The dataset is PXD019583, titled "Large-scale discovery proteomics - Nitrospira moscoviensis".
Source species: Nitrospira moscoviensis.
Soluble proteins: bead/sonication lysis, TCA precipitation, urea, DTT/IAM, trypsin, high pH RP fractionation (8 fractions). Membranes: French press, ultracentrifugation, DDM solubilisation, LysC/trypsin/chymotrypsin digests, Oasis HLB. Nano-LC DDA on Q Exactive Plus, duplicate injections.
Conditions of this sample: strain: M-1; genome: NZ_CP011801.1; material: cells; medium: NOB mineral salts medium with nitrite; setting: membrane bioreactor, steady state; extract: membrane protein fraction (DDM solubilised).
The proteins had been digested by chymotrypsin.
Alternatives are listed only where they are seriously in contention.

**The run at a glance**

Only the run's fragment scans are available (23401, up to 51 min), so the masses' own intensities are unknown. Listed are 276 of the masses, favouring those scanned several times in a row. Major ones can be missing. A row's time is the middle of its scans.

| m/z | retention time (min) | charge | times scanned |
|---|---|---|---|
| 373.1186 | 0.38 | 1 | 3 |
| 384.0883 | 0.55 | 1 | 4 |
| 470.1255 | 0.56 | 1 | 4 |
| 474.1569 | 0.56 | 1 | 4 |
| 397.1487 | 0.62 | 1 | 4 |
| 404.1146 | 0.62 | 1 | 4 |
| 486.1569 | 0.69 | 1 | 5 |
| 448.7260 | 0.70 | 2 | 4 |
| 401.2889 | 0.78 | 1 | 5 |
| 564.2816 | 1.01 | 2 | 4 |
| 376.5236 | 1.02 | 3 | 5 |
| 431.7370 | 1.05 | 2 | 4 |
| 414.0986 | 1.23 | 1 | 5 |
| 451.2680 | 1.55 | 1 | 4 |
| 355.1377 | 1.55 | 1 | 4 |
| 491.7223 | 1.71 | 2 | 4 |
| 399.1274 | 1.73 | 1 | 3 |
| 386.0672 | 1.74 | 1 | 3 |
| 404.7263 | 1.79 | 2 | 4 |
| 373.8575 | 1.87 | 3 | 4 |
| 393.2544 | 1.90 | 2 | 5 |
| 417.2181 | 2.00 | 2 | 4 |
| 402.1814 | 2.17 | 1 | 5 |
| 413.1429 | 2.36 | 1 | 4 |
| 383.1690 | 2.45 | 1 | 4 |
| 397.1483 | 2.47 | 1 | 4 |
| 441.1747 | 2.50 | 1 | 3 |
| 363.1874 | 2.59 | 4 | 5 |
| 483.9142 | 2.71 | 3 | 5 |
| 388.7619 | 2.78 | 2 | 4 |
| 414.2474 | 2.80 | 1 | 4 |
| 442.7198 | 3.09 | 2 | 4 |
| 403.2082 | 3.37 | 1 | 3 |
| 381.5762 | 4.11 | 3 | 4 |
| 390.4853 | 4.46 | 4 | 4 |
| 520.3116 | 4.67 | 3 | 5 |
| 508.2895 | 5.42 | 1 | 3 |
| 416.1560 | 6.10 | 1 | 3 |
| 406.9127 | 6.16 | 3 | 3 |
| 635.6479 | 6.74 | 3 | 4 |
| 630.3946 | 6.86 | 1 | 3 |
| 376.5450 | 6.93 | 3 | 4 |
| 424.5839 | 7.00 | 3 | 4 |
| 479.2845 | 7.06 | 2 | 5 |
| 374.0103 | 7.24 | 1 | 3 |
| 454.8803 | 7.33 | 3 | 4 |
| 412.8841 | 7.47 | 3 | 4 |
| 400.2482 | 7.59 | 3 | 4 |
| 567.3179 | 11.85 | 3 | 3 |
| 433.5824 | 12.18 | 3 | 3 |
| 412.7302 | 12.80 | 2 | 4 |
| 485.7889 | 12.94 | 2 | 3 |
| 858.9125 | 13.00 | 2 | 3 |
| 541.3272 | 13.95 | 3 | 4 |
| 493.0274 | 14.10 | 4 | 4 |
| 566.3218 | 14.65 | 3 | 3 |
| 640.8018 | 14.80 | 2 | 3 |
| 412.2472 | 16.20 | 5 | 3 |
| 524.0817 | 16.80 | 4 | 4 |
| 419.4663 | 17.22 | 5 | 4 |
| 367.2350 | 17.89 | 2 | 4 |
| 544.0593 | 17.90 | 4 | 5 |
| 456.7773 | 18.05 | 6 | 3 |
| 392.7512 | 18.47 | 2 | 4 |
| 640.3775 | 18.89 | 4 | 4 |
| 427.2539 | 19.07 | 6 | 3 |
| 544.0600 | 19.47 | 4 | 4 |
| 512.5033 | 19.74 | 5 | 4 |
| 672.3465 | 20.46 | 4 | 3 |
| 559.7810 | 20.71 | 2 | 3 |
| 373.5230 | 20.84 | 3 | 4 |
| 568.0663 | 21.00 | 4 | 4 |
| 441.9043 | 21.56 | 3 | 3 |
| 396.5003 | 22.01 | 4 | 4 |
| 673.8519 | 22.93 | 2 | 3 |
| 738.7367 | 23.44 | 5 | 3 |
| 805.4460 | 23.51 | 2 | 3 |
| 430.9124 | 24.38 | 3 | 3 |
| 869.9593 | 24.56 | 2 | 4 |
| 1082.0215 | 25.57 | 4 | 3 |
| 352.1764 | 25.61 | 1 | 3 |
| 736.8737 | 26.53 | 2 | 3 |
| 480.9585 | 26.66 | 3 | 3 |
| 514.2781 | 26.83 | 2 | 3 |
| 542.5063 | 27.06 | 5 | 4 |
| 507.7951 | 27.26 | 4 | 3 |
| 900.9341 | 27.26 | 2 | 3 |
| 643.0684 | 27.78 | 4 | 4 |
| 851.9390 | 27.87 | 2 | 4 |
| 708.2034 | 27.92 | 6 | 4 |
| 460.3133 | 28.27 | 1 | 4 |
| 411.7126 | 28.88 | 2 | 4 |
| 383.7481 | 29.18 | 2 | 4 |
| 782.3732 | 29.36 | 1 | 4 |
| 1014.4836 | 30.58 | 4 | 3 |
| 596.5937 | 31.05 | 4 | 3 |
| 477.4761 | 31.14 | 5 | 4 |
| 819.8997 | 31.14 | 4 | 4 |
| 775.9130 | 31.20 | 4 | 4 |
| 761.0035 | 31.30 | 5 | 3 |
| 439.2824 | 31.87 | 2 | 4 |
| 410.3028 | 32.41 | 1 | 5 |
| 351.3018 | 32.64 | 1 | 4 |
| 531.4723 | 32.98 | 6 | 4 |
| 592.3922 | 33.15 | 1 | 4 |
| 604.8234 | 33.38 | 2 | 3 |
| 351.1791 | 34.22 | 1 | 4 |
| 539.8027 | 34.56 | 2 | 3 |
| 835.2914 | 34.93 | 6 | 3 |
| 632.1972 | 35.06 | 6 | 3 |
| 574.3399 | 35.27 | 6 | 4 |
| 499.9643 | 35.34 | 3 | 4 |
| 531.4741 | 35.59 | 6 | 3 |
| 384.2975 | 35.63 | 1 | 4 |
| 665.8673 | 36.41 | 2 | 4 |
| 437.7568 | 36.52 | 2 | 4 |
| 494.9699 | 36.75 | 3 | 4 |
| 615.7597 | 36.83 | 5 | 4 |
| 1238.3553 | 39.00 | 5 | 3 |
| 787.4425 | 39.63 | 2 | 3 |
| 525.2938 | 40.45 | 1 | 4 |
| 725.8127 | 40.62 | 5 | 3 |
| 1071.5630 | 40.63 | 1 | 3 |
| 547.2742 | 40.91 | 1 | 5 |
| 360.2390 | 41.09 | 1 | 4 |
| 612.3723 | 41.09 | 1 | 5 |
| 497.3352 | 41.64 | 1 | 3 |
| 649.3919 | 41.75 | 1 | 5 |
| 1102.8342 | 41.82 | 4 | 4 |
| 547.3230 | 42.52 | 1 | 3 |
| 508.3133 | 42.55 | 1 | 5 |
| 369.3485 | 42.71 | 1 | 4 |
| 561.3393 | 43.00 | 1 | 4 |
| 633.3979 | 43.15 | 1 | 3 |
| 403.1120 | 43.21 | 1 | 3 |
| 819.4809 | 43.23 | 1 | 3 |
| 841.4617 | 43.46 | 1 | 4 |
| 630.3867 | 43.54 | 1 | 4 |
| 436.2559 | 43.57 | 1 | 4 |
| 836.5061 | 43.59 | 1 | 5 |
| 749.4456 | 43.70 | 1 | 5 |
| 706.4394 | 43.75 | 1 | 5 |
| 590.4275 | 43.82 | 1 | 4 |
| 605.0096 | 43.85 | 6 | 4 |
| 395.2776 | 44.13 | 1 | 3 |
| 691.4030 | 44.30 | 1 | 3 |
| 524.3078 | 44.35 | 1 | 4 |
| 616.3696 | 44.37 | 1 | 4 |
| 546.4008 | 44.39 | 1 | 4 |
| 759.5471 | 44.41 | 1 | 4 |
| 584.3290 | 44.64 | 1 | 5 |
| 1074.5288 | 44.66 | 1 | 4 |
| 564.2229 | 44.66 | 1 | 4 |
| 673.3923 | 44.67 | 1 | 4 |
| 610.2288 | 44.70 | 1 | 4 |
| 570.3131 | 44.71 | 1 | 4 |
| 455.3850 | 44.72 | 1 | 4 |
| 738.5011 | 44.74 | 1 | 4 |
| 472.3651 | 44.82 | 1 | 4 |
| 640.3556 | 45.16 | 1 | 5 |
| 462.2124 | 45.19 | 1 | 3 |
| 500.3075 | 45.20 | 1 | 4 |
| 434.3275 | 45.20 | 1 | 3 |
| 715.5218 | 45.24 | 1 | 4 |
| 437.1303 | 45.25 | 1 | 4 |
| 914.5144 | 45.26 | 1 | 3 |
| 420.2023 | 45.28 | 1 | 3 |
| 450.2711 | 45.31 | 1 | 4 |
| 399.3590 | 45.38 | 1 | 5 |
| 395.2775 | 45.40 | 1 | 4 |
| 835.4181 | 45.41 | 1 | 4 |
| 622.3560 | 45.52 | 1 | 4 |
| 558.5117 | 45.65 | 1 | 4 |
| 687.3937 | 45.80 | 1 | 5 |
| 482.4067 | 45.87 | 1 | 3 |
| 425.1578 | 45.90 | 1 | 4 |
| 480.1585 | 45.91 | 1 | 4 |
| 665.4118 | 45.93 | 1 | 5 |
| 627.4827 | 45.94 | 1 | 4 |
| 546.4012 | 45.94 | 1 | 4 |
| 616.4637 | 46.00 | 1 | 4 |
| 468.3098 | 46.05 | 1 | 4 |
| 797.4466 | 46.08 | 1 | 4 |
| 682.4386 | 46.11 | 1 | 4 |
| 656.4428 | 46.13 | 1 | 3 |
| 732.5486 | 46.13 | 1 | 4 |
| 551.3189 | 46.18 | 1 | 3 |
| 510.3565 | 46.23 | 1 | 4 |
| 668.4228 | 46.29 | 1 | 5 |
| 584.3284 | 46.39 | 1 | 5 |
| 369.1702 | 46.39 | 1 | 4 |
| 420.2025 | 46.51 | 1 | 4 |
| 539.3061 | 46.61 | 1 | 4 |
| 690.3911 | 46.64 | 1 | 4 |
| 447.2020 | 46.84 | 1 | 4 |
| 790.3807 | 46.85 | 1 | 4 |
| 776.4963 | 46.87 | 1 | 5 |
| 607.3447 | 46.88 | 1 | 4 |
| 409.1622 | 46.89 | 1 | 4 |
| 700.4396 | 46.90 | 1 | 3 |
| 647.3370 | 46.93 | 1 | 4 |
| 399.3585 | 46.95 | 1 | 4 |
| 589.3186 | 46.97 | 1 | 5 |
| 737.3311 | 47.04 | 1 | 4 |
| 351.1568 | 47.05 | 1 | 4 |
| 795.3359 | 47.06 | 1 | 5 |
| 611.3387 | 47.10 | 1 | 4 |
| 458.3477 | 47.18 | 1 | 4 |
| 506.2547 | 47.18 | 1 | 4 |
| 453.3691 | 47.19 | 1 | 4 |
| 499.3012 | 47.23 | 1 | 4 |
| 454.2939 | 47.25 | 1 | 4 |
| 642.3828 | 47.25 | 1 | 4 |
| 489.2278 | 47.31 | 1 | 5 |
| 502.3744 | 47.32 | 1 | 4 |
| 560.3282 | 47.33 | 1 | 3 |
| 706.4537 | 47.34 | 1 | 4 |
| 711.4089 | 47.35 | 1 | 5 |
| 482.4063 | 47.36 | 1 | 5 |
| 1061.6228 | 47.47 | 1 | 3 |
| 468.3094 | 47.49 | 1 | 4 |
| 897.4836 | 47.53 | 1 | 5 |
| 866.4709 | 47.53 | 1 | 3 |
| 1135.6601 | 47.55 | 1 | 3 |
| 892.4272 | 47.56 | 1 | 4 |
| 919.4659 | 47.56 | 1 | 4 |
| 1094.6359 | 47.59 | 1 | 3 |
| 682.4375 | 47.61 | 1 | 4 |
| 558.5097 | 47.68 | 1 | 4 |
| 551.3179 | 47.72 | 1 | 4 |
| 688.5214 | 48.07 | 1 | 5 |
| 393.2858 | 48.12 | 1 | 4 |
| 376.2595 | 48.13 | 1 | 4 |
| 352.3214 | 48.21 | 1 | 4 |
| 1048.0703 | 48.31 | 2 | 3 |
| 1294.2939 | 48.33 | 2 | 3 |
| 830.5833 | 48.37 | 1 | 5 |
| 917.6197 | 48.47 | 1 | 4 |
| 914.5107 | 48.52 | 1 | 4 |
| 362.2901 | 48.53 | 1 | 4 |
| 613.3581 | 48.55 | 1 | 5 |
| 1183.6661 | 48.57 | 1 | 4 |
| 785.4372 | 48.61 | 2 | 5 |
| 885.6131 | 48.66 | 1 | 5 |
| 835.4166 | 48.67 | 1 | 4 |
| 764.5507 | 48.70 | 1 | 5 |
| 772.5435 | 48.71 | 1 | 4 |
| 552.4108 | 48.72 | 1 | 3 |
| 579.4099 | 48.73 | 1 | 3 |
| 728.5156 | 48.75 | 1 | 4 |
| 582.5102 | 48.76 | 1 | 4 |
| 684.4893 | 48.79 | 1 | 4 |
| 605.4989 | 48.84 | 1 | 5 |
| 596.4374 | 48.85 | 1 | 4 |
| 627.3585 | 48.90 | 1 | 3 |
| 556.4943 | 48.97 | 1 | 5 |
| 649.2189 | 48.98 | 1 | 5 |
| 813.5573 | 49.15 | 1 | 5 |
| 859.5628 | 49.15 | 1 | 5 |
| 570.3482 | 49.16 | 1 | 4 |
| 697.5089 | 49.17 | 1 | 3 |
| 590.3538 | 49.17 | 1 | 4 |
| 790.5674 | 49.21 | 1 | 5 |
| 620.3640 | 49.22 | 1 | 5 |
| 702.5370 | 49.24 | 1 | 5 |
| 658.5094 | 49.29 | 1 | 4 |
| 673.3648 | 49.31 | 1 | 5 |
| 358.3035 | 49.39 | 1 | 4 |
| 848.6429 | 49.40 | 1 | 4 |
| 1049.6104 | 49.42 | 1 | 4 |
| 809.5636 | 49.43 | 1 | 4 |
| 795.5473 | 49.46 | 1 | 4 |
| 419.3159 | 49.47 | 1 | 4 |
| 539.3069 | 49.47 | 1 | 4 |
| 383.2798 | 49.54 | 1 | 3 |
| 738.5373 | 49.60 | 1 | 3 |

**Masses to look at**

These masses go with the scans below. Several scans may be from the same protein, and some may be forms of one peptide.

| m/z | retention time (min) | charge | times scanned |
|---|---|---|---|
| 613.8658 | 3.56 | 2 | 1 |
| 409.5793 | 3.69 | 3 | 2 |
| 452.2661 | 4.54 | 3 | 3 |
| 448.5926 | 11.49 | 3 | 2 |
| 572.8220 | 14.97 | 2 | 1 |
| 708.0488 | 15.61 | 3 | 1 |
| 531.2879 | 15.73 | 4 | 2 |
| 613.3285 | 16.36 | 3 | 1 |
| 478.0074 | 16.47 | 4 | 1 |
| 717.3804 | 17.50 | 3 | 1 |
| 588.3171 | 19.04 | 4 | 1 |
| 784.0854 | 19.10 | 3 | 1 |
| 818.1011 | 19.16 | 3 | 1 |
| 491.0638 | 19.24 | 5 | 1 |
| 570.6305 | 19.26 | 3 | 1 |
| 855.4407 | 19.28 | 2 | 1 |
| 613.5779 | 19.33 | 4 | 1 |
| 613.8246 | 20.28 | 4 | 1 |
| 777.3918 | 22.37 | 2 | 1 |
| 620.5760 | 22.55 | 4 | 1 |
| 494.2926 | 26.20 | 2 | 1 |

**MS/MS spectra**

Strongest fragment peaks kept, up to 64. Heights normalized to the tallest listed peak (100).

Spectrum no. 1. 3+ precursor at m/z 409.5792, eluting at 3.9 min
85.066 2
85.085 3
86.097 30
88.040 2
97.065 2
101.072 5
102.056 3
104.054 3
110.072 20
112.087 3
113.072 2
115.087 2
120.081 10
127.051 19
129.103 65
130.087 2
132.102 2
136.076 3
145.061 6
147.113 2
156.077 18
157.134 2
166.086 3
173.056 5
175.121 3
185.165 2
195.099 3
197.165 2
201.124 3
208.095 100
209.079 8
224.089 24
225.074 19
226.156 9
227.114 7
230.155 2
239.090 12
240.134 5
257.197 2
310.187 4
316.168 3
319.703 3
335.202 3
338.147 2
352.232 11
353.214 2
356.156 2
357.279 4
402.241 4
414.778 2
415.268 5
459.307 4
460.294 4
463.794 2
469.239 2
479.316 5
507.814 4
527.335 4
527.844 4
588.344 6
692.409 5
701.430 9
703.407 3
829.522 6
Sequence: GDPKKIEGRVK (confident)
From: Chaperonin GroEL (groEL, A0A0K2G9S5)
Peak assignments:
| m/z | ion |
|---|---|
| 86.097 | Imm-L/I |
| 88.040 | Imm-D |
| 102.056 | Imm-E |
| 112.087 | Imm-R-NH3 |
| 129.103 | y1-H2O+ |
| 130.087 | y1-NH3+ |
| 145.061 | a2+ |
| 147.113 | y1+ |
| 173.056 | b2+ |
| 230.155 | y4++ |
| 352.232 | y9+++ |
| 415.268 | y7++ |
| 459.307 | y4+ |
| 479.316 | y8++ |
| 527.844 | y9++ |
| 588.344 | y5+ |
| 701.430 | y6+ |
| 829.522 | y7+ |

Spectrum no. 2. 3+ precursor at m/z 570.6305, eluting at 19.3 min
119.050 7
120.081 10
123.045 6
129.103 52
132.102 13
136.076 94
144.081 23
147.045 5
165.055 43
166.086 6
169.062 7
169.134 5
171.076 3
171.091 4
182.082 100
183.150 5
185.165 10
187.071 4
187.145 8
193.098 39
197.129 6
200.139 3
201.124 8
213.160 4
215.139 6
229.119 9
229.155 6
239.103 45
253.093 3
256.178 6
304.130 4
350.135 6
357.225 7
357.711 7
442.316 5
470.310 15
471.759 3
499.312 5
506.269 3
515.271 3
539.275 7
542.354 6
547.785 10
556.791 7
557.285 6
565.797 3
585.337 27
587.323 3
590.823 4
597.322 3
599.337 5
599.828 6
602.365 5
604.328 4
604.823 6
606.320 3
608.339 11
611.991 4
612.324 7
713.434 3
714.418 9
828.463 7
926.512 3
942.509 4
Sequence: RVTIDKDNSTIVEGY (confident)
From: Chaperonin GroEL (groEL, A0A0K2G9S5)
Peak assignments:
| m/z | ion |
|---|---|
| 136.076 | Imm-Y |
| 169.062 | internal EG-H2O |
| 182.082 | y1+ |
| 185.165 | internal IV-CO |
| 187.071 | internal EG |
| 187.145 | internal TI-CO |
| 197.129 | internal TI-H2O |
| 201.124 | internal VT |
| 213.160 | internal IV |
| 215.139 | internal TI |
| 229.119 | internal ID |
| 239.103 | y2+ |
| 256.178 | b2+ |
| 350.135 | y3-H2O+ |
| 357.225 | b3+ |
| 442.316 | a4+ |
| 470.310 | b4+ |
| 471.759 | b8++ |
| 506.269 | b9-H2O++ |
| 515.271 | b9++ |
| 556.791 | b10-H2O++ |
| 557.285 | b10-NH3++ |
| 565.797 | b10++ |
| 585.337 | b5+ |
| 713.434 | b6+ |
| 828.463 | b7+ |
| 942.509 | b8+ |

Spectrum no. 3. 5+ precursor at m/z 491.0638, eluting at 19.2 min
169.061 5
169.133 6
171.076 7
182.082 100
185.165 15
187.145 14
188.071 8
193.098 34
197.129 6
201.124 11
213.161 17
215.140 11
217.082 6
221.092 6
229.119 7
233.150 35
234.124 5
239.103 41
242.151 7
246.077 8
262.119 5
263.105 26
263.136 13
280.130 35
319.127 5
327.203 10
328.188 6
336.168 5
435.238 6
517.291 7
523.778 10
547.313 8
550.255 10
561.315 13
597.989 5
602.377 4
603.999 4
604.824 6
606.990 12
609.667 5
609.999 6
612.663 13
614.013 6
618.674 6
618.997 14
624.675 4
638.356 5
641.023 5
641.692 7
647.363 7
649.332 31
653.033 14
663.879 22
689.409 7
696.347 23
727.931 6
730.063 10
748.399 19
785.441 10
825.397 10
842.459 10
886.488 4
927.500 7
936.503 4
Relative to scan 2, the neutral mass is about 741.41 Da heavier. Recurring here: scan 2's y1+ and y2+. Shifted by that mass, divided by the ion's charge: that scan's b8++ to 842.459 (b15++ here), b10++ to 936.503 (b17++ here).
Sequence: TDLGRAKRVTIDKDNSTIVEGY (fairly confident)
From: Chaperonin GroEL (groEL, A0A0K2G9S5)
Peak assignments:
| m/z | ion |
|---|---|
| 182.082 | y1+ |
| 217.082 | b2+ |
| 221.092 | y2-H2O+ |
| 239.103 | y2+ |
| 624.675 | b17+++ |
| 663.879 | b12++ |
| 727.931 | b13++ |
| 785.441 | b14++ |
| 842.459 | b15++ |
| 927.500 | b17-H2O++ |
| 936.503 | b17++ |

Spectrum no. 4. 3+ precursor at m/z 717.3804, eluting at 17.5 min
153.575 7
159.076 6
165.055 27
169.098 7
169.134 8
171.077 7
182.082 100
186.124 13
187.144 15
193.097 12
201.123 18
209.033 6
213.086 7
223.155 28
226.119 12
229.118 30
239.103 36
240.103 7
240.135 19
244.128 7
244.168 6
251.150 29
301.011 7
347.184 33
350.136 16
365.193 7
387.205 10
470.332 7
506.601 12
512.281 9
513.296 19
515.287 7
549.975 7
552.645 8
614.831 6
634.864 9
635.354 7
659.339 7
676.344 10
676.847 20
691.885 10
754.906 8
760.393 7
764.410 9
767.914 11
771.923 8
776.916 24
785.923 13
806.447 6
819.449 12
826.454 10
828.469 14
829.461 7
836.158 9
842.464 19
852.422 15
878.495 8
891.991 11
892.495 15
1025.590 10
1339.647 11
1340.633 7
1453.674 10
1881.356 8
Sequence: (fo)-GRAKRVTIDKDNSTIVEGY (doubtful); alternatively GRAK(fo)RVTIDKDNSTIVEGY (doubtful)
The peaks do not settle the modification site.
From: Chaperonin GroEL (groEL, A0A0K2G9S5), if the peptide is right
Peak assignments (first sequence):
| m/z | ion |
|---|---|
| 182.082 | y1+ |
| 239.103 | y2+ |
| 350.136 | y3-H2O+ |
| 513.296 | b9++ |
| 634.864 | b11++ |
| 691.885 | b12++ |
| 776.916 | b14-H2O++ |
| 785.923 | b14++ |
| 842.464 | b15++ |
| 891.991 | b16++ |
| 892.495 | b16++ 13C |
| 1025.590 | b9+ |

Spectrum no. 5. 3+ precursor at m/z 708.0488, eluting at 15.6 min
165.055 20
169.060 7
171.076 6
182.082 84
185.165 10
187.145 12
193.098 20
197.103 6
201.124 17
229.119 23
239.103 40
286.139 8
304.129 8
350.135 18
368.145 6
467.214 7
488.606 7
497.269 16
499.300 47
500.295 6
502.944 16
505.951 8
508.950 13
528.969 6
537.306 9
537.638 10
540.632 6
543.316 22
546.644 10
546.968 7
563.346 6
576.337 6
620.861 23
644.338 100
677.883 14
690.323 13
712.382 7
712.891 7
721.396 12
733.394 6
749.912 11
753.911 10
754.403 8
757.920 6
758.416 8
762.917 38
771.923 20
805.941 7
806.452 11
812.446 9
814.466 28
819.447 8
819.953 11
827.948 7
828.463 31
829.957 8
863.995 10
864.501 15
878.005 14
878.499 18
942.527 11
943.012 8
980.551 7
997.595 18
Compared with scan 3, the neutral mass is about 329.16 Da lighter. Shared peaks include scan 3's y1+ and y2+. Moved by the same mass, divided by the ion's charge: scan 3's b12++ to 499.300 (b9++ here), b13++ to 563.346 (b10++ here), b14++ to 620.861 (b11++ here), b15++ to 677.883 (b12++ here), b17++ to 771.923 (b14++ here).
Sequence: GRAKRVTIDKDNSTIVEGY (confident)
From: Chaperonin GroEL (groEL, A0A0K2G9S5)
Peak assignments:
| m/z | ion |
|---|---|
| 182.082 | y1+ |
| 197.103 | b2-NH3+ |
| 201.124 | internal VT |
| 229.119 | internal ID |
| 239.103 | y2+ |
| 286.139 | internal VEG |
| 350.135 | y3-H2O+ |
| 368.145 | y3+ |
| 467.214 | y4+ |
| 499.300 | b9++ |
| 563.346 | b10++ |
| 620.861 | b11++ |
| 677.883 | b12++ |
| 712.891 | b13-NH3++ |
| 721.396 | b13++ |
| 762.917 | b14-H2O++ |
| 771.923 | b14++ |
| 819.953 | b15-NH3++ |
| 828.463 | b15++ |
| 878.005 | b16++ |
| 878.499 | b16++ 13C |
| 942.527 | b17++ |
| 997.595 | b9+ |

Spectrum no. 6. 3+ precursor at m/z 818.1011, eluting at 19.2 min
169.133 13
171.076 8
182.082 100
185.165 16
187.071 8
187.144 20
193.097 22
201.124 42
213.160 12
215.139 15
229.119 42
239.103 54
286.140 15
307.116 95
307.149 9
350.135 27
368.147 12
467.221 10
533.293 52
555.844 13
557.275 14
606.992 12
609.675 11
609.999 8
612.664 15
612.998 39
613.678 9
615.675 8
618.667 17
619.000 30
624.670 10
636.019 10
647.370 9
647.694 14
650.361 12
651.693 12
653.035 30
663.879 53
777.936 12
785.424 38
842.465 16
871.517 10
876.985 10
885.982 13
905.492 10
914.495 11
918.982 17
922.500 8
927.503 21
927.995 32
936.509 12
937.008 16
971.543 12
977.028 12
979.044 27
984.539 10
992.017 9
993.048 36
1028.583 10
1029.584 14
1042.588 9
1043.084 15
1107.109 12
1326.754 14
Sequence: TDLGRAKRVTIDKDNSTIVEGY at M+1 (fairly confident)
From: Chaperonin GroEL (groEL, A0A0K2G9S5)
Peak assignments:
| m/z | ion |
|---|---|
| 182.082 | y1+ |
| 239.103 | y2+ |
| 286.140 | internal DLG |
| 350.135 | y3-H2O+ |
| 368.147 | y3+ |
| 467.221 | y4+ |
| 663.879 | b12++ |
| 842.465 | b15++ |
| 876.985 | b16-H2O++ |
| 885.982 | b16++ |
| 927.503 | b17-H2O++ |
| 927.995 | b17-NH3++ |
| 936.509 | b17++ |
| 937.008 | b17++ 13C |
| 984.539 | b18-NH3++ |
| 993.048 | b18++ |
| 1042.588 | b19++ |
| 1043.084 | b19++ 13C |
| 1107.109 | b20++ |
| 1326.754 | b12+ |

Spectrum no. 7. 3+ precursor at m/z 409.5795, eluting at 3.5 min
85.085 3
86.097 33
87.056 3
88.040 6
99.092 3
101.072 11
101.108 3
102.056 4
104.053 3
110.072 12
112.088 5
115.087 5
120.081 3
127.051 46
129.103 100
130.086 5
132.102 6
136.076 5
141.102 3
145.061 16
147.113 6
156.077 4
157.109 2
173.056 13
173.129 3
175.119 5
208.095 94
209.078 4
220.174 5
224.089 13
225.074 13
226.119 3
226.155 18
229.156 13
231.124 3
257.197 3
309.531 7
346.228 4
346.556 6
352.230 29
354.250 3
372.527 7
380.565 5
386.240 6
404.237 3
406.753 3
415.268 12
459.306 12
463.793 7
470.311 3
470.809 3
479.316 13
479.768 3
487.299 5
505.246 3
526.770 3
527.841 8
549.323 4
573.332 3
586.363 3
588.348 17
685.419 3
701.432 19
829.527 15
The same precursor as scan 1 and at about the same time. Recurring here: that scan's y4+, y5+, y6+, y7+, y7++, y8++, y9++ and y9+++.
Sequence: GDPKKIEGRVK (confident)
From: Chaperonin GroEL (groEL, A0A0K2G9S5)
Peak assignments:
| m/z | ion |
|---|---|
| 86.097 | Imm-L/I |
| 88.040 | Imm-D |
| 101.108 | Imm-K |
| 102.056 | Imm-E |
| 112.088 | Imm-R-NH3 |
| 129.103 | y1-H2O+ |
| 130.086 | y1-NH3+ |
| 145.061 | a2+ |
| 147.113 | y1+ |
| 173.056 | b2+ |
| 229.156 | y2-NH3+ |
| 352.230 | y9+++ |
| 354.250 | internal PKK |
| 406.753 | y7-NH3++ |
| 415.268 | y7++ |
| 459.306 | y4+ |
| 470.311 | y8-H2O++ |
| 479.316 | y8++ |
| 527.841 | y9++ |
| 588.348 | y5+ |
| 701.432 | y6+ |
| 829.527 | y7+ |

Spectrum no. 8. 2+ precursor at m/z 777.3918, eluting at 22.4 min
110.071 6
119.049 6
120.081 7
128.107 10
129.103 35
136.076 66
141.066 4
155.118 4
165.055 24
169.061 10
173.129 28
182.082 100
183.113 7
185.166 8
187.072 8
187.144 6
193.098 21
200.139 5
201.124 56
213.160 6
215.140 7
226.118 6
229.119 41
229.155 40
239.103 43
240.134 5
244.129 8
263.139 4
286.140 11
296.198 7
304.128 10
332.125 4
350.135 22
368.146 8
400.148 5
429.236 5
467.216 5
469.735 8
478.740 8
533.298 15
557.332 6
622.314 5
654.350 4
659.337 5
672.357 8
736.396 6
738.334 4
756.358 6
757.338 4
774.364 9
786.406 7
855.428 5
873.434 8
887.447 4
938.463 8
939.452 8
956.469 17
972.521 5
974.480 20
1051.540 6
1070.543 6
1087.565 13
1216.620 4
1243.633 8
Against scan 2, this peptide measures about 156.10 Da lighter. Recurring here: scan 2's y1+ and y2+. Shifted by that mass: scan 2's b3+ to 201.124 (b2+ here), b5+ to 429.236 (b4+ here), b6+ to 557.332 (b5+ here), b7+ to 672.357 (b6+ here), b8+ to 786.406 (b7+ here).
Sequence: VTIDKDNSTIVEGY (confident)
From: Chaperonin GroEL (groEL, A0A0K2G9S5)
Peak assignments:
| m/z | ion |
|---|---|
| 136.076 | Imm-Y |
| 169.061 | internal EG-H2O |
| 173.129 | a2+ |
| 182.082 | y1+ |
| 183.113 | b2-H2O+ |
| 185.166 | internal IV-CO |
| 187.072 | internal EG |
| 187.144 | internal TI-CO |
| 201.124 | b2+ |
| 213.160 | internal IV |
| 215.140 | internal TI |
| 229.119 | internal ID |
| 239.103 | y2+ |
| 244.129 | internal DK |
| 286.140 | internal VEG |
| 296.198 | b3-H2O+ |
| 350.135 | y3-H2O+ |
| 368.146 | y3+ |
| 429.236 | b4+ |
| 467.216 | y4+ |
| 478.740 | b9-H2O++ |
| 557.332 | b5+ |
| 654.350 | b6-H2O+ |
| 672.357 | b6+ |
| 786.406 | b7+ |
| 855.428 | b8-H2O+ |
| 873.434 | b8+ |
| 956.469 | b9-H2O+ |
| 974.480 | b9+ |
| 1070.543 | b10-NH3+ |
| 1087.565 | b10+ |

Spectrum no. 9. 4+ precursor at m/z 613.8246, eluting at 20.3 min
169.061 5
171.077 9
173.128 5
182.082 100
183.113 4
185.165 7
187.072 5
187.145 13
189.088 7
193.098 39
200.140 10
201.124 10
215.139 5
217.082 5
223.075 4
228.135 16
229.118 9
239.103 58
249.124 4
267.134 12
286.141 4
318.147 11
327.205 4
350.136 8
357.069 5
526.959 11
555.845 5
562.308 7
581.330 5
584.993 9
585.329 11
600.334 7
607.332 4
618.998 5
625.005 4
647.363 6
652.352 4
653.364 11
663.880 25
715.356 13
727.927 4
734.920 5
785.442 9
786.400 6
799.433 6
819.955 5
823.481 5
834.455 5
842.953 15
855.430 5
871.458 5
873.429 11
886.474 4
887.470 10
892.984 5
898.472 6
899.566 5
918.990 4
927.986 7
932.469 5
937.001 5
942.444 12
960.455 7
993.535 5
Against scan 3, the neutral mass is about 0.99 Da heavier. The peaks in common include that scan's b2+, b12++, b13++, b14++, y1+ and y2+. Shifted by that mass, divided by the ion's charge: that scan's b15++ to 842.953, b17++ to 937.001, b17+++ to 625.005.
Sequence: TDLGRAKRVTIDKDN(deam)STIVEGY (fairly confident)
From: Chaperonin GroEL (groEL, A0A0K2G9S5)
Peak assignments:
| m/z | ion |
|---|---|
| 169.061 | internal EG-H2O |
| 173.128 | internal VT-CO |
| 182.082 | y1+ |
| 183.113 | internal VT-H2O |
| 187.072 | internal EG |
| 187.145 | internal TI-CO |
| 189.088 | a2+ |
| 200.140 | internal AK |
| 201.124 | internal VT |
| 215.139 | internal TI |
| 217.082 | b2+ |
| 229.118 | internal DL |
| 239.103 | y2+ |
| 286.141 | internal DLG |
| 350.136 | y3-H2O+ |
| 562.308 | b15+++ |
| 625.005 | b17+++ |
| 663.880 | b12++ |
| 727.927 | b13++ |
| 785.442 | b14++ |
| 842.953 | b15++ |
| 886.474 | b16++ |
| 927.986 | b17-H2O++ |
| 937.001 | b17++ |
| 993.535 | b18++ |

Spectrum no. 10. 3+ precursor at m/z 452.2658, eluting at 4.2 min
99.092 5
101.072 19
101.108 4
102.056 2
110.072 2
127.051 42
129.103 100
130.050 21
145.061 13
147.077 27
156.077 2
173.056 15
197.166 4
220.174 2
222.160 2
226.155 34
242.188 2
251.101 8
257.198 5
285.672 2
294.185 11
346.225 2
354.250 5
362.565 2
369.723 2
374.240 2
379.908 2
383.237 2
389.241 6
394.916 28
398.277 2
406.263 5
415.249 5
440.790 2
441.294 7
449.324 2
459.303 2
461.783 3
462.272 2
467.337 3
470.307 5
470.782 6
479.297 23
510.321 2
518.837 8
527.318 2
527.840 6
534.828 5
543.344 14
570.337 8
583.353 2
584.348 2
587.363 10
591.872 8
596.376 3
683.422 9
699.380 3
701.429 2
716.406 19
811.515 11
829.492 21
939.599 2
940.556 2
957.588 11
Relative to scan 7, the neutral mass is about 128.06 Da heavier. The peaks in common include scan 7's b2+. Shifted by that mass, divided by the ion's charge: scan 7's y4+ to 587.363 (y5+ here), y5+ to 716.406 (y6+ here), y6+ to 829.492 (y7+ here), y7+ to 957.588 (y8+ here), y7++ to 479.297 (y8++ here).
Sequence: GDPKKIEGRVKQ (confident)
From: Chaperonin GroEL (groEL, A0A0K2G9S5)
Peak assignments:
| m/z | ion |
|---|---|
| 101.072 | Imm-Q |
| 101.108 | Imm-K |
| 102.056 | Imm-E |
| 130.050 | y1-NH3+ |
| 145.061 | a2+ |
| 147.077 | y1+ |
| 173.056 | b2+ |
| 285.672 | y5-NH3++ |
| 294.185 | y5++ |
| 354.250 | internal PKK |
| 362.565 | y9+++ |
| 374.240 | y3+ |
| 394.916 | y10+++ |
| 415.249 | y7++ |
| 441.294 | internal GRVK |
| 467.337 | internal PKKI |
| 470.782 | y8-NH3++ |
| 479.297 | y8++ |
| 534.828 | y9-NH3++ |
| 543.344 | y9++ |
| 570.337 | y5-NH3+ |
| 583.353 | y10-NH3++ |
| 587.363 | y5+ |
| 591.872 | y10++ |
| 596.376 | internal PKKIE |
| 699.380 | y6-NH3+ |
| 716.406 | y6+ |
| 829.492 | y7+ |
| 940.556 | y8-NH3+ |
| 957.588 | y8+ |

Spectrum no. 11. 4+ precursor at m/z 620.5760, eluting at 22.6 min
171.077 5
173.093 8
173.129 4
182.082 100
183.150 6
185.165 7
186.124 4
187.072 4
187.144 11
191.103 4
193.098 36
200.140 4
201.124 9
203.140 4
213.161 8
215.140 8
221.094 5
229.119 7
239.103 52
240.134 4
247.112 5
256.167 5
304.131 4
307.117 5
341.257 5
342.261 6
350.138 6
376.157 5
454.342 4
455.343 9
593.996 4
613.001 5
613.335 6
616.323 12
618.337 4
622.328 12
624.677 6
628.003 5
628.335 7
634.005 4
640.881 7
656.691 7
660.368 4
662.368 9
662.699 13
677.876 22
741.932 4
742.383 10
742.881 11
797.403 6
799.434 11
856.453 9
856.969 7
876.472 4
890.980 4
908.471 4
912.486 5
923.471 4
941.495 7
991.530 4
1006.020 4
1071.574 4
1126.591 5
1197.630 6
Sequence: (fo)-TDLGRAKRVTIDKDNSTIVEGY (doubtful)
From: Chaperonin GroEL (groEL, A0A0K2G9S5), if the peptide is right
Peak assignments:
| m/z | ion |
|---|---|
| 173.129 | internal VT-CO |
| 182.082 | y1+ |
| 185.165 | internal IV-CO |
| 187.072 | internal EG |
| 187.144 | internal TI-CO |
| 200.140 | internal AK |
| 201.124 | internal VT |
| 213.161 | internal IV |
| 215.140 | internal TI |
| 221.094 | y2-H2O+ |
| 229.119 | internal DL |
| 239.103 | y2+ |
| 350.138 | y3-H2O+ |
| 613.335 | y16+++ |
| 616.323 | precursor-NH3++++ |
| 634.005 | b17+++ |
| 677.876 | b12++ |
| 741.932 | b13++ |
| 799.434 | b14++ |
| 856.453 | b15++ |
| 890.980 | b16-H2O++ |
| 941.495 | b17-H2O++ |

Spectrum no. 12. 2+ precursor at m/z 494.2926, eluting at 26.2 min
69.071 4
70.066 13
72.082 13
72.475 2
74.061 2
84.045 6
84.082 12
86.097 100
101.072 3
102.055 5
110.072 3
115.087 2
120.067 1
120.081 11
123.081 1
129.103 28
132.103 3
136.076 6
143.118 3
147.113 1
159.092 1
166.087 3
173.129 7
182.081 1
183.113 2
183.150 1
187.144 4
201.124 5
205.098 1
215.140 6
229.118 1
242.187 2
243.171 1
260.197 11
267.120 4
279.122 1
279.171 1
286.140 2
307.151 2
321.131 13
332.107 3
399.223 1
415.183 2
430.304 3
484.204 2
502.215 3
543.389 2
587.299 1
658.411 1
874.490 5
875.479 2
Sequence: ISEDLGIKL (confident)
From: Chaperonin GroEL (groEL, A0A0K2G9S5)
Peak assignments:
| m/z | ion |
|---|---|
| 84.045 | Imm-E-H2O |
| 84.082 | Imm-K-NH3 |
| 86.097 | Imm-L/I |
| 102.055 | Imm-E |
| 132.103 | y1+ |
| 173.129 | a2+ |
| 183.113 | b2-H2O+ |
| 201.124 | b2+ |
| 229.118 | internal DL |
| 242.187 | y2-H2O+ |
| 243.171 | y2-NH3+ |
| 260.197 | y2+ |
| 286.140 | internal DLG |
| 332.107 | internal SED |
| 399.223 | internal DLGI |
| 415.183 | internal EDLG |
| 430.304 | y4+ |
| 543.389 | y5+ |
| 658.411 | y6+ |
| 874.490 | y8+ |

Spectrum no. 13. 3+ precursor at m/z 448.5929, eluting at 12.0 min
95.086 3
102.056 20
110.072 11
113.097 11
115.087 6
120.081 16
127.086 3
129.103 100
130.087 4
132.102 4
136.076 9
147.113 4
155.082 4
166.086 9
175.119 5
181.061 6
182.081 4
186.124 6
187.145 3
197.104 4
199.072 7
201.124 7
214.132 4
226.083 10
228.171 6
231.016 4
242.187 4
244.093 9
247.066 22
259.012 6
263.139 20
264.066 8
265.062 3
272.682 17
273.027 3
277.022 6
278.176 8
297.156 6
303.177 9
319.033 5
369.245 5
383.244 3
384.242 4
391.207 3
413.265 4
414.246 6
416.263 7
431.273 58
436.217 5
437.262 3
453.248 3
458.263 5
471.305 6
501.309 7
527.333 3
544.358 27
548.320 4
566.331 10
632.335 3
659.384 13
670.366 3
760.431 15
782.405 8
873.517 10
Sequence: ENVKLTDLGRAK (confident)
From: Chaperonin GroEL (groEL, A0A0K2G9S5)
Peak assignments:
| m/z | ion |
|---|---|
| 102.056 | a1+ |
| 129.103 | y1-H2O+ |
| 130.087 | y1-NH3+ |
| 147.113 | y1+ |
| 201.124 | y2-NH3+ |
| 226.083 | b2-H2O+ |
| 244.093 | b2+ |
| 272.682 | y5++ |
| 413.265 | y4-H2O+ |
| 414.246 | y4-NH3+ |
| 431.273 | y4+ |
| 437.262 | y8++ |
| 453.248 | b4-H2O+ |
| 458.263 | internal KLTD |
| 501.309 | y9++ |
| 527.333 | y5-NH3+ |
| 544.358 | y5+ |
| 566.331 | b5-H2O+ |
| 659.384 | y6+ |
| 760.431 | y7+ |
| 782.405 | b7-H2O+ |
| 873.517 | y8+ |

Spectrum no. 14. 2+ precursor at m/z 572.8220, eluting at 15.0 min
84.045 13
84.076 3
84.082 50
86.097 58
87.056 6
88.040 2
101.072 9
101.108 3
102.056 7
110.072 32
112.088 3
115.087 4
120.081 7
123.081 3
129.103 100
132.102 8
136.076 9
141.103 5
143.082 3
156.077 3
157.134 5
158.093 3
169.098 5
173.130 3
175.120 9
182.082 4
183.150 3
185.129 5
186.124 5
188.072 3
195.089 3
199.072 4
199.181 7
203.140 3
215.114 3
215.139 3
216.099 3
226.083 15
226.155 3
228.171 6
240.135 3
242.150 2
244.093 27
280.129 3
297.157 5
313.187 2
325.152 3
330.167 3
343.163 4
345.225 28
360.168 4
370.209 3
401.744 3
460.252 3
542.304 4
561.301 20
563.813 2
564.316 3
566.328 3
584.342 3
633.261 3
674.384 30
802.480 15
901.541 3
Compared with scan 13, the neutral mass is about 199.13 Da lighter. Recurring here: scan 13's b2+. Moved by the same mass, divided by the ion's charge: scan 13's y5+ to 345.225 (y3+ here), y6+ to 460.252 (y4+ here), y7+ to 561.301 (y5+ here), y8+ to 674.384 (y6+ here), y9++ to 401.744 (y7++ here).
Sequence: ENVKLTDLGR (confident)
From: Chaperonin GroEL (groEL, A0A0K2G9S5)
Peak assignments:
| m/z | ion |
|---|---|
| 84.045 | Imm-E-H2O |
| 84.082 | Imm-K-NH3 |
| 86.097 | Imm-L/I |
| 87.056 | Imm-N |
| 88.040 | Imm-D |
| 101.108 | Imm-K |
| 102.056 | a1+ |
| 112.088 | Imm-R-NH3 |
| 158.093 | y1-NH3+ |
| 175.120 | y1+ |
| 215.114 | y2-NH3+ |
| 215.139 | internal LT |
| 216.099 | a2+ |
| 226.083 | b2-H2O+ |
| 228.171 | internal VK |
| 244.093 | b2+ |
| 325.152 | b3-H2O+ |
| 330.167 | internal LTD |
| 343.163 | b3+ |
| 345.225 | y3+ |
| 401.744 | y7++ |
| 460.252 | y4+ |
| 561.301 | y5+ |
| 563.813 | precursor-H2O++ |
| 564.316 | precursor-H2O++ 13C |
| 566.328 | b5-H2O+ |
| 584.342 | b5+ |
| 674.384 | y6+ |
| 802.480 | y7+ |
| 901.541 | y8+ |

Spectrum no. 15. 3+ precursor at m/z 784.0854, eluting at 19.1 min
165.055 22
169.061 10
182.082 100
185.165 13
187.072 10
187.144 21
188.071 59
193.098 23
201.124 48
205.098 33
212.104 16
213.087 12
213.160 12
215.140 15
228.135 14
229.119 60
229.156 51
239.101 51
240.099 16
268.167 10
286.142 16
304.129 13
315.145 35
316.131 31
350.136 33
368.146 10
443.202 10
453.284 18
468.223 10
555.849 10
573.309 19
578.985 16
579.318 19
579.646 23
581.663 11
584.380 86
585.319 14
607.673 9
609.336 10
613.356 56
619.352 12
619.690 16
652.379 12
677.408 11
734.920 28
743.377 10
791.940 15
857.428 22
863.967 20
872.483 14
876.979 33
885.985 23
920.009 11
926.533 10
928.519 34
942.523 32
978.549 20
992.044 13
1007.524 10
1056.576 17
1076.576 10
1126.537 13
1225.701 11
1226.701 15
Compared with scan 3, this peptide measures about 101.05 Da lighter. The peaks in common include scan 3's y1+ and y2+. Shifted by that mass, divided by the ion's charge: scan 3's b12++ to 613.356 (b11++ here), b13++ to 677.408 (b12++ here), b14++ to 734.920 (b13++ here), b15++ to 791.940 (b14++ here), b17++ to 885.985 (b16++ here).
Sequence: DLGRAKRVTIDKDNSTIVEGY (confident)
From: Chaperonin GroEL (groEL, A0A0K2G9S5)
Peak assignments:
| m/z | ion |
|---|---|
| 182.082 | y1+ |
| 201.124 | a2+ |
| 229.119 | b2+ |
| 239.101 | y2+ |
| 286.142 | b3+ |
| 350.136 | y3-H2O+ |
| 368.146 | y3+ |
| 555.849 | b10++ |
| 613.356 | b11++ |
| 677.408 | b12++ |
| 734.920 | b13++ |
| 791.940 | b14++ |
| 876.979 | b16-H2O++ |
| 885.985 | b16++ |
| 942.523 | b17++ |
| 992.044 | b18++ |
| 1056.576 | b19++ |
| 1076.576 | b20-NH3++ |
| 1225.701 | b11+ |
| 1226.701 | b11+ 13C |

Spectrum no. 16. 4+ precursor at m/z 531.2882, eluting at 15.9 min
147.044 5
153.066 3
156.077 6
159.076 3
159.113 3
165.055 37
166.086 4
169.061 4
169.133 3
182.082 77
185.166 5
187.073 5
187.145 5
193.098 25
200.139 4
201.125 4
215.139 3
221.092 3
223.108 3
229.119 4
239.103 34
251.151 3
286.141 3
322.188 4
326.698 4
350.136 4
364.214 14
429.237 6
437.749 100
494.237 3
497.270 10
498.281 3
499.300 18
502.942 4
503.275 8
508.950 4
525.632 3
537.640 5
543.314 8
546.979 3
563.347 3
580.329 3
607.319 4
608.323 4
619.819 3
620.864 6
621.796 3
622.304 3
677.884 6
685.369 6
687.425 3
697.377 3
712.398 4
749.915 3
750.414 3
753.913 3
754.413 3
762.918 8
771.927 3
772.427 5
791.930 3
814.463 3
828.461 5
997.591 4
The same neutral mass as scan 5, in a different charge state and at about the same time. Recurring here: scan 5's b9++, b10++, b11++, b12++, b14++, b15++, y1+ and y2+.
Sequence: GRAKRVTIDKDNSTIVEGY (fairly confident)
From: Chaperonin GroEL (groEL, A0A0K2G9S5)
Peak assignments:
| m/z | ion |
|---|---|
| 182.082 | y1+ |
| 221.092 | y2-H2O+ |
| 239.103 | y2+ |
| 286.141 | internal VEG |
| 350.136 | y3-H2O+ |
| 429.237 | internal VTID |
| 499.300 | b9++ |
| 563.347 | b10++ |
| 620.864 | b11++ |
| 677.884 | b12++ |
| 712.398 | b13-H2O++ |
| 762.918 | b14-H2O++ |
| 771.927 | b14++ |
| 772.427 | b14++ 13C |
| 828.461 | b15++ |
| 997.591 | b9+ |

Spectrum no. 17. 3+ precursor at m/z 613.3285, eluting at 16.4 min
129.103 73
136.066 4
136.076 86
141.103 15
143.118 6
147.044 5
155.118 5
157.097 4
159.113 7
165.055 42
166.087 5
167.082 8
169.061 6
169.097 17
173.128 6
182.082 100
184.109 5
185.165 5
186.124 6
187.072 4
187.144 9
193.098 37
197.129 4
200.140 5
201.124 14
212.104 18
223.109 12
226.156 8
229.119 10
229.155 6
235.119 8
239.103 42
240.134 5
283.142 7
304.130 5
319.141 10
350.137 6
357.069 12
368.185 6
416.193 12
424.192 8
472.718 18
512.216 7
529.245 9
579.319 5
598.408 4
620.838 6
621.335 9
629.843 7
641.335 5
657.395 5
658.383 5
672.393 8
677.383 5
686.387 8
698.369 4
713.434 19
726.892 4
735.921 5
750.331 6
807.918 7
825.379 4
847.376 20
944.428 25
Compared with scan 2, this peptide measures about 128.09 Da heavier. Recurring here: that scan's y1+ and y2+. Shifted by that mass, divided by the ion's charge: that scan's b4+ to 598.408 (b5+ here), b5+ to 713.434 (b6+ here), b9++ to 579.319 (b10++ here), b10++ to 629.843 (b11++ here).
Sequence: KRVTIDKDNSTIVEGY (confident)
From: Chaperonin GroEL (groEL, A0A0K2G9S5)
Peak assignments:
| m/z | ion |
|---|---|
| 136.076 | Imm-Y |
| 182.082 | y1+ |
| 239.103 | y2+ |
| 350.137 | y3-H2O+ |
| 579.319 | b10++ |
| 598.408 | b5+ |
| 620.838 | b11-H2O++ |
| 621.335 | b11-NH3++ |
| 629.843 | b11++ |
| 677.383 | b12-H2O++ |
| 686.387 | b12++ |
| 713.434 | b6+ |
| 735.921 | b13++ |

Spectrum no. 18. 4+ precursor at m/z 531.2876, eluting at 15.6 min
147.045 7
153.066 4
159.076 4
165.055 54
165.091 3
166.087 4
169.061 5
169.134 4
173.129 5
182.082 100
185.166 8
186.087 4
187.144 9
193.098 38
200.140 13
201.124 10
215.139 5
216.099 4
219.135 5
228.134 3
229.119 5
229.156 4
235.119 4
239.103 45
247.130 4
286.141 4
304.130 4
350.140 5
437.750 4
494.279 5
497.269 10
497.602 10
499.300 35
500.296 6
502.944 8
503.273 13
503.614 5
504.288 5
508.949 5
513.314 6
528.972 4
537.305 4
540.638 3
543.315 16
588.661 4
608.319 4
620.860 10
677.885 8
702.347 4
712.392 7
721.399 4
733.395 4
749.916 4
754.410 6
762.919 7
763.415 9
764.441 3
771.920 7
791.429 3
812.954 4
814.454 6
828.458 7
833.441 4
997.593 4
Same precursor as scan 16 and at about the same time. The peaks in common include that scan's b9+, b9++, b11++, b12++, b14++, b15++, y1+ and y2+.
Sequence: GRAKRVTIDKDNSTIVEGY (fairly confident)
From: Chaperonin GroEL (groEL, A0A0K2G9S5)
Peak assignments:
| m/z | ion |
|---|---|
| 173.129 | internal VT-CO |
| 182.082 | y1+ |
| 187.144 | internal TI-CO |
| 200.140 | internal AK |
| 201.124 | internal VT |
| 215.139 | internal TI |
| 229.119 | internal ID |
| 239.103 | y2+ |
| 286.141 | internal VEG |
| 499.300 | b9++ |
| 620.860 | b11++ |
| 677.885 | b12++ |
| 712.392 | b13-H2O++ |
| 721.399 | b13++ |
| 762.919 | b14-H2O++ |
| 763.415 | b14-NH3++ |
| 771.920 | b14++ |
| 828.458 | b15++ |
| 997.593 | b9+ |

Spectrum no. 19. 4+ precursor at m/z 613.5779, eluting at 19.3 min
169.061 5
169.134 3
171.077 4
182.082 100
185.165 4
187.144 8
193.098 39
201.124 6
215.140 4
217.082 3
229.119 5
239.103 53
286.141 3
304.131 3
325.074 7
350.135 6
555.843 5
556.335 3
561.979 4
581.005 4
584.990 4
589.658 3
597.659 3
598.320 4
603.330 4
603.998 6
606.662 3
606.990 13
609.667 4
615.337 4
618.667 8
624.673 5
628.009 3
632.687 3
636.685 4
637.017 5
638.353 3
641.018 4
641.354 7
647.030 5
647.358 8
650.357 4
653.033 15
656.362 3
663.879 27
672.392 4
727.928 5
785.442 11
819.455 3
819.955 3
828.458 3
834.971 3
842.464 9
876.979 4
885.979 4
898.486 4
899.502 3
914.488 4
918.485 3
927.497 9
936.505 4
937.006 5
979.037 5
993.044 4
The same neutral mass as scan 3, at another charge and at about the same time. Shared peaks include scan 3's b12++, b13++, b14++, b15++, b17++, b17+++, y1+ and y2+.
Sequence: TDLGRAKRVTIDKDNSTIVEGY (confident)
From: Chaperonin GroEL (groEL, A0A0K2G9S5)
Peak assignments:
| m/z | ion |
|---|---|
| 182.082 | y1+ |
| 187.144 | internal TI-CO |
| 201.124 | internal VT |
| 215.140 | internal TI |
| 217.082 | b2+ |
| 229.119 | internal DL |
| 239.103 | y2+ |
| 286.141 | internal DLG |
| 350.135 | y3-H2O+ |
| 561.979 | b15+++ |
| 624.673 | b17+++ |
| 663.879 | b12++ |
| 727.928 | b13++ |
| 785.442 | b14++ |
| 842.464 | b15++ |
| 876.979 | b16-H2O++ |
| 885.979 | b16++ |
| 927.497 | b17-H2O++ |
| 936.505 | b17++ |
| 937.006 | b17++ 13C |
| 993.044 | b18++ |

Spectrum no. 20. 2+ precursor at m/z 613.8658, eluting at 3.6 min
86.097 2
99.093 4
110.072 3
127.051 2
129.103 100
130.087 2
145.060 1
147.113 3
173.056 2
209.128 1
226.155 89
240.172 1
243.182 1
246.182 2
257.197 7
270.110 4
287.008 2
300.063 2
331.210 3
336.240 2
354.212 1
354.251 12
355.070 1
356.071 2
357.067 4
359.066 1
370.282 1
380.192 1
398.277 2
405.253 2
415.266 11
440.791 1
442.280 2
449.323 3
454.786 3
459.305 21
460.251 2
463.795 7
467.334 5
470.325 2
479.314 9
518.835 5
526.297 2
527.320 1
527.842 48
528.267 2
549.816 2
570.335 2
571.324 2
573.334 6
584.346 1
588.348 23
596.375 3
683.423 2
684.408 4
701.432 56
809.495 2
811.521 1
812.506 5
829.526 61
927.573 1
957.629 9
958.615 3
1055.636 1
Same neutral mass as scan 7, at another charge and at about the same time. Shared peaks include that scan's y1+, y4+, y5+, y6+, y7+, y7++, y8++ and y9++.
Sequence: GDPKKIEGRVK (confident)
From: Chaperonin GroEL (groEL, A0A0K2G9S5)
Peak assignments:
| m/z | ion |
|---|---|
| 86.097 | Imm-L/I |
| 129.103 | y1-H2O+ |
| 130.087 | y1-NH3+ |
| 145.060 | a2+ |
| 147.113 | y1+ |
| 173.056 | b2+ |
| 226.155 | internal PK |
| 246.182 | y2+ |
| 257.197 | internal KK |
| 270.110 | b3+ |
| 354.251 | internal PKK |
| 370.282 | internal KKI |
| 380.192 | b4-H2O+ |
| 415.266 | y7++ |
| 442.280 | y4-NH3+ |
| 459.305 | y4+ |
| 467.334 | internal PKKI |
| 479.314 | y8++ |
| 518.835 | y9-H2O++ |
| 526.297 | b5+ |
| 527.842 | y9++ |
| 570.335 | y5-H2O+ |
| 571.324 | y5-NH3+ |
| 588.348 | y5+ |
| 596.375 | internal PKKIE |
| 683.423 | y6-H2O+ |
| 684.408 | y6-NH3+ |
| 701.432 | y6+ |
| 811.521 | y7-H2O+ |
| 812.506 | y7-NH3+ |
| 829.526 | y7+ |
| 957.629 | y8+ |

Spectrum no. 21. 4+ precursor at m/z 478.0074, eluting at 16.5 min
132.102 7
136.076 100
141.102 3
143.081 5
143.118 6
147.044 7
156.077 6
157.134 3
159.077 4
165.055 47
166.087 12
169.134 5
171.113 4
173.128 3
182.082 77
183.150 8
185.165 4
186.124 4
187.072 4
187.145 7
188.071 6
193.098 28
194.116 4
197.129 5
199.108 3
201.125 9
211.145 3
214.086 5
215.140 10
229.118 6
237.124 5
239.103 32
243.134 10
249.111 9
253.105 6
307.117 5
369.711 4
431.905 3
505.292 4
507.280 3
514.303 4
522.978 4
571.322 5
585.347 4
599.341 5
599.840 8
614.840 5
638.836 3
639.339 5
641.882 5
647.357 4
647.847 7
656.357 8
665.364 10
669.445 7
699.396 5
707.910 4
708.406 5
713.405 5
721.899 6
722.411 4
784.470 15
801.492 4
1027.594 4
Against scan 17, the neutral mass is about 71.04 Da heavier. The peaks in common include scan 17's y1+ and y2+. Moved by the same mass, divided by the ion's charge: that scan's b5+ to 669.445 (b6+ here), b6+ to 784.470 (b7+ here), b10++ to 614.840 (b11++ here), b11++ to 665.364 (b12++ here), b12++ to 721.899 (b13++ here).
Sequence: AKRVTIDKDNSTIVEGY (confident)
From: Chaperonin GroEL (groEL, A0A0K2G9S5)
Peak assignments:
| m/z | ion |
|---|---|
| 136.076 | Imm-Y |
| 159.077 | internal EG-CO |
| 173.128 | internal VT-CO |
| 182.082 | y1+ |
| 186.124 | b5+++ |
| 187.072 | internal EG |
| 187.145 | internal TI-CO |
| 197.129 | internal TI-H2O |
| 201.125 | internal VT |
| 215.140 | internal TI |
| 229.118 | internal ID |
| 239.103 | y2+ |
| 505.292 | b9-H2O++ |
| 514.303 | b9++ |
| 571.322 | b10++ |
| 614.840 | b11++ |
| 656.357 | b12-H2O++ |
| 665.364 | b12++ |
| 669.445 | b6+ |
| 721.899 | b13++ |
| 784.470 | b7+ |
| 1027.594 | b9+ |

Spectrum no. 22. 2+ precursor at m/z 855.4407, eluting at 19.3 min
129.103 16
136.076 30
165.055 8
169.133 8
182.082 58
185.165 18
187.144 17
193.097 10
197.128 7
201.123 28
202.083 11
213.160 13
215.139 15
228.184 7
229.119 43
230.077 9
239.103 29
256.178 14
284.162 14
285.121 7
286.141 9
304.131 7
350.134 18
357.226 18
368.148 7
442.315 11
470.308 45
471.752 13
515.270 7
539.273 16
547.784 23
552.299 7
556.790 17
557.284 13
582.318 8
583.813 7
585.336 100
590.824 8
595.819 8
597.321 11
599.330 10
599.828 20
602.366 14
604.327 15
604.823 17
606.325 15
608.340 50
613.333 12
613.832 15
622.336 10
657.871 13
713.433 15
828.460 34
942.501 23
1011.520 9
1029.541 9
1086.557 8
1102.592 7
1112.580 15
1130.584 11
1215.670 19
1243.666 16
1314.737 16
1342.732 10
Same neutral mass as scan 2, at another charge and at about the same time. The peaks in common include scan 2's b5+, b6+, b7+, b8+, b8++, b9++, y1+ and y2+.
Sequence: RVTIDKDNSTIVEGY (confident)
From: Chaperonin GroEL (groEL, A0A0K2G9S5)
Peak assignments:
| m/z | ion |
|---|---|
| 136.076 | Imm-Y |
| 182.082 | y1+ |
| 185.165 | internal IV-CO |
| 187.144 | internal TI-CO |
| 197.128 | internal TI-H2O |
| 201.123 | internal VT |
| 202.083 | internal NS |
| 213.160 | internal IV |
| 215.139 | internal TI |
| 228.184 | a2+ |
| 229.119 | internal ID |
| 230.077 | internal DN |
| 239.103 | y2+ |
| 256.178 | b2+ |
| 286.141 | internal VEG |
| 350.134 | y3-H2O+ |
| 357.226 | b3+ |
| 368.148 | y3+ |
| 442.315 | a4+ |
| 470.308 | b4+ |
| 471.752 | b8++ |
| 515.270 | b9++ |
| 556.790 | b10-H2O++ |
| 557.284 | b10-NH3++ |
| 585.336 | b5+ |
| 613.333 | b11-H2O++ |
| 613.832 | b11-H2O++ 13C |
| 622.336 | b11++ |
| 713.433 | b6+ |
| 828.460 | b7+ |
| 942.501 | b8+ |
| 1011.520 | b9-H2O+ |
| 1029.541 | b9+ |
| 1102.592 | a10+ |
| 1112.580 | b10-H2O+ |
| 1130.584 | b10+ |
| 1215.670 | a11+ |
| 1243.666 | b11+ |
| 1314.737 | a12+ |
| 1342.732 | b12+ |

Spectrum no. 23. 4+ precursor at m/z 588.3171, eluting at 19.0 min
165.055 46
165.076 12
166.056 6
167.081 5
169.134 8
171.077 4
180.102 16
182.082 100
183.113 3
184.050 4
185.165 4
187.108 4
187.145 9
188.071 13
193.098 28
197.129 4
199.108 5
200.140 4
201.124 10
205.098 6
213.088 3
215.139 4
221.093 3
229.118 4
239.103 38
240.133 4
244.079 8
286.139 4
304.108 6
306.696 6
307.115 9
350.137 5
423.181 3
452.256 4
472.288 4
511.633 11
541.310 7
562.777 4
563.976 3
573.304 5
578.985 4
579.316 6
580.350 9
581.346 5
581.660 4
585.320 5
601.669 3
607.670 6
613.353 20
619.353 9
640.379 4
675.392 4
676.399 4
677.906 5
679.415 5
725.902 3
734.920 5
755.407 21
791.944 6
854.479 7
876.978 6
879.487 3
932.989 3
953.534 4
Same neutral mass as scan 15, at another charge and at about the same time. Shared peaks include that scan's b2+, b3+, b11++, b13++, b14++, y1+ and y2+.
Sequence: DLGRAKRVTIDKDNSTIVEGY (fairly confident)
From: Chaperonin GroEL (groEL, A0A0K2G9S5)
Peak assignments:
| m/z | ion |
|---|---|
| 182.082 | y1+ |
| 201.124 | a2+ |
| 221.093 | y2-H2O+ |
| 229.118 | b2+ |
| 239.103 | y2+ |
| 286.139 | b3+ |
| 350.137 | y3-H2O+ |
| 613.353 | b11++ |
| 725.902 | b13-H2O++ |
| 734.920 | b13++ |
| 791.944 | b14++ |
| 876.978 | b16-H2O++ |

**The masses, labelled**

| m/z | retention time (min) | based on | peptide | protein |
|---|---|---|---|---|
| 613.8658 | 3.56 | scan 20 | GDPKKIEGRVK | groEL |
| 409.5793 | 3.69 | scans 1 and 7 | GDPKKIEGRVK | groEL |
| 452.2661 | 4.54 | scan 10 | GDPKKIEGRVKQ | groEL |
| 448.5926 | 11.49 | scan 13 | ENVKLTDLGRAK | groEL |
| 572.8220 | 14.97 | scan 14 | ENVKLTDLGR | groEL |
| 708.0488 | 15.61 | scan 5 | GRAKRVTIDKDNSTIVEGY | groEL |
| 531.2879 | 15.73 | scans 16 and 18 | GRAKRVTIDKDNSTIVEGY | groEL |
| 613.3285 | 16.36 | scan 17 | KRVTIDKDNSTIVEGY | groEL |
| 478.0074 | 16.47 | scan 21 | AKRVTIDKDNSTIVEGY | groEL |
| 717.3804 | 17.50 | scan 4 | (fo)-GRAKRVTIDKDNSTIVEGY (only a guess) | groEL, if the peptide is right |
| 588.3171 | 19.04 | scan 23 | DLGRAKRVTIDKDNSTIVEGY | groEL |
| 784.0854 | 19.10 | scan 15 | DLGRAKRVTIDKDNSTIVEGY | groEL |
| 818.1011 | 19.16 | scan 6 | TDLGRAKRVTIDKDNSTIVEGY at M+1 | groEL |
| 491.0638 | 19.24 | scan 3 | TDLGRAKRVTIDKDNSTIVEGY | groEL |
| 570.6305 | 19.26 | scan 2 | RVTIDKDNSTIVEGY | groEL |
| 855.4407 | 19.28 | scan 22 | RVTIDKDNSTIVEGY | groEL |
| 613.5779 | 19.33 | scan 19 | TDLGRAKRVTIDKDNSTIVEGY | groEL |
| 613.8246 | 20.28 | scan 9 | TDLGRAKRVTIDKDN(deam)STIVEGY | groEL |
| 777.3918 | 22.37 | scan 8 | VTIDKDNSTIVEGY | groEL |
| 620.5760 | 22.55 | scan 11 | (fo)-TDLGRAKRVTIDKDNSTIVEGY (only a guess) | groEL, if the peptide is right |
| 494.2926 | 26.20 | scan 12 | ISEDLGIKL | groEL |

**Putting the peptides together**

- Scans 1, 2, 3, 5, 6, 7, 8, 9, 10, 12, 13, 14, 15, 16, 17, 18, 19, 20, 21, 22 and 23: 12 peptides of Chaperonin GroEL (groEL, A0A0K2G9S5). These scans cover residues 300-347 of its 545 residues. Scans 4 and 11 may belong here too.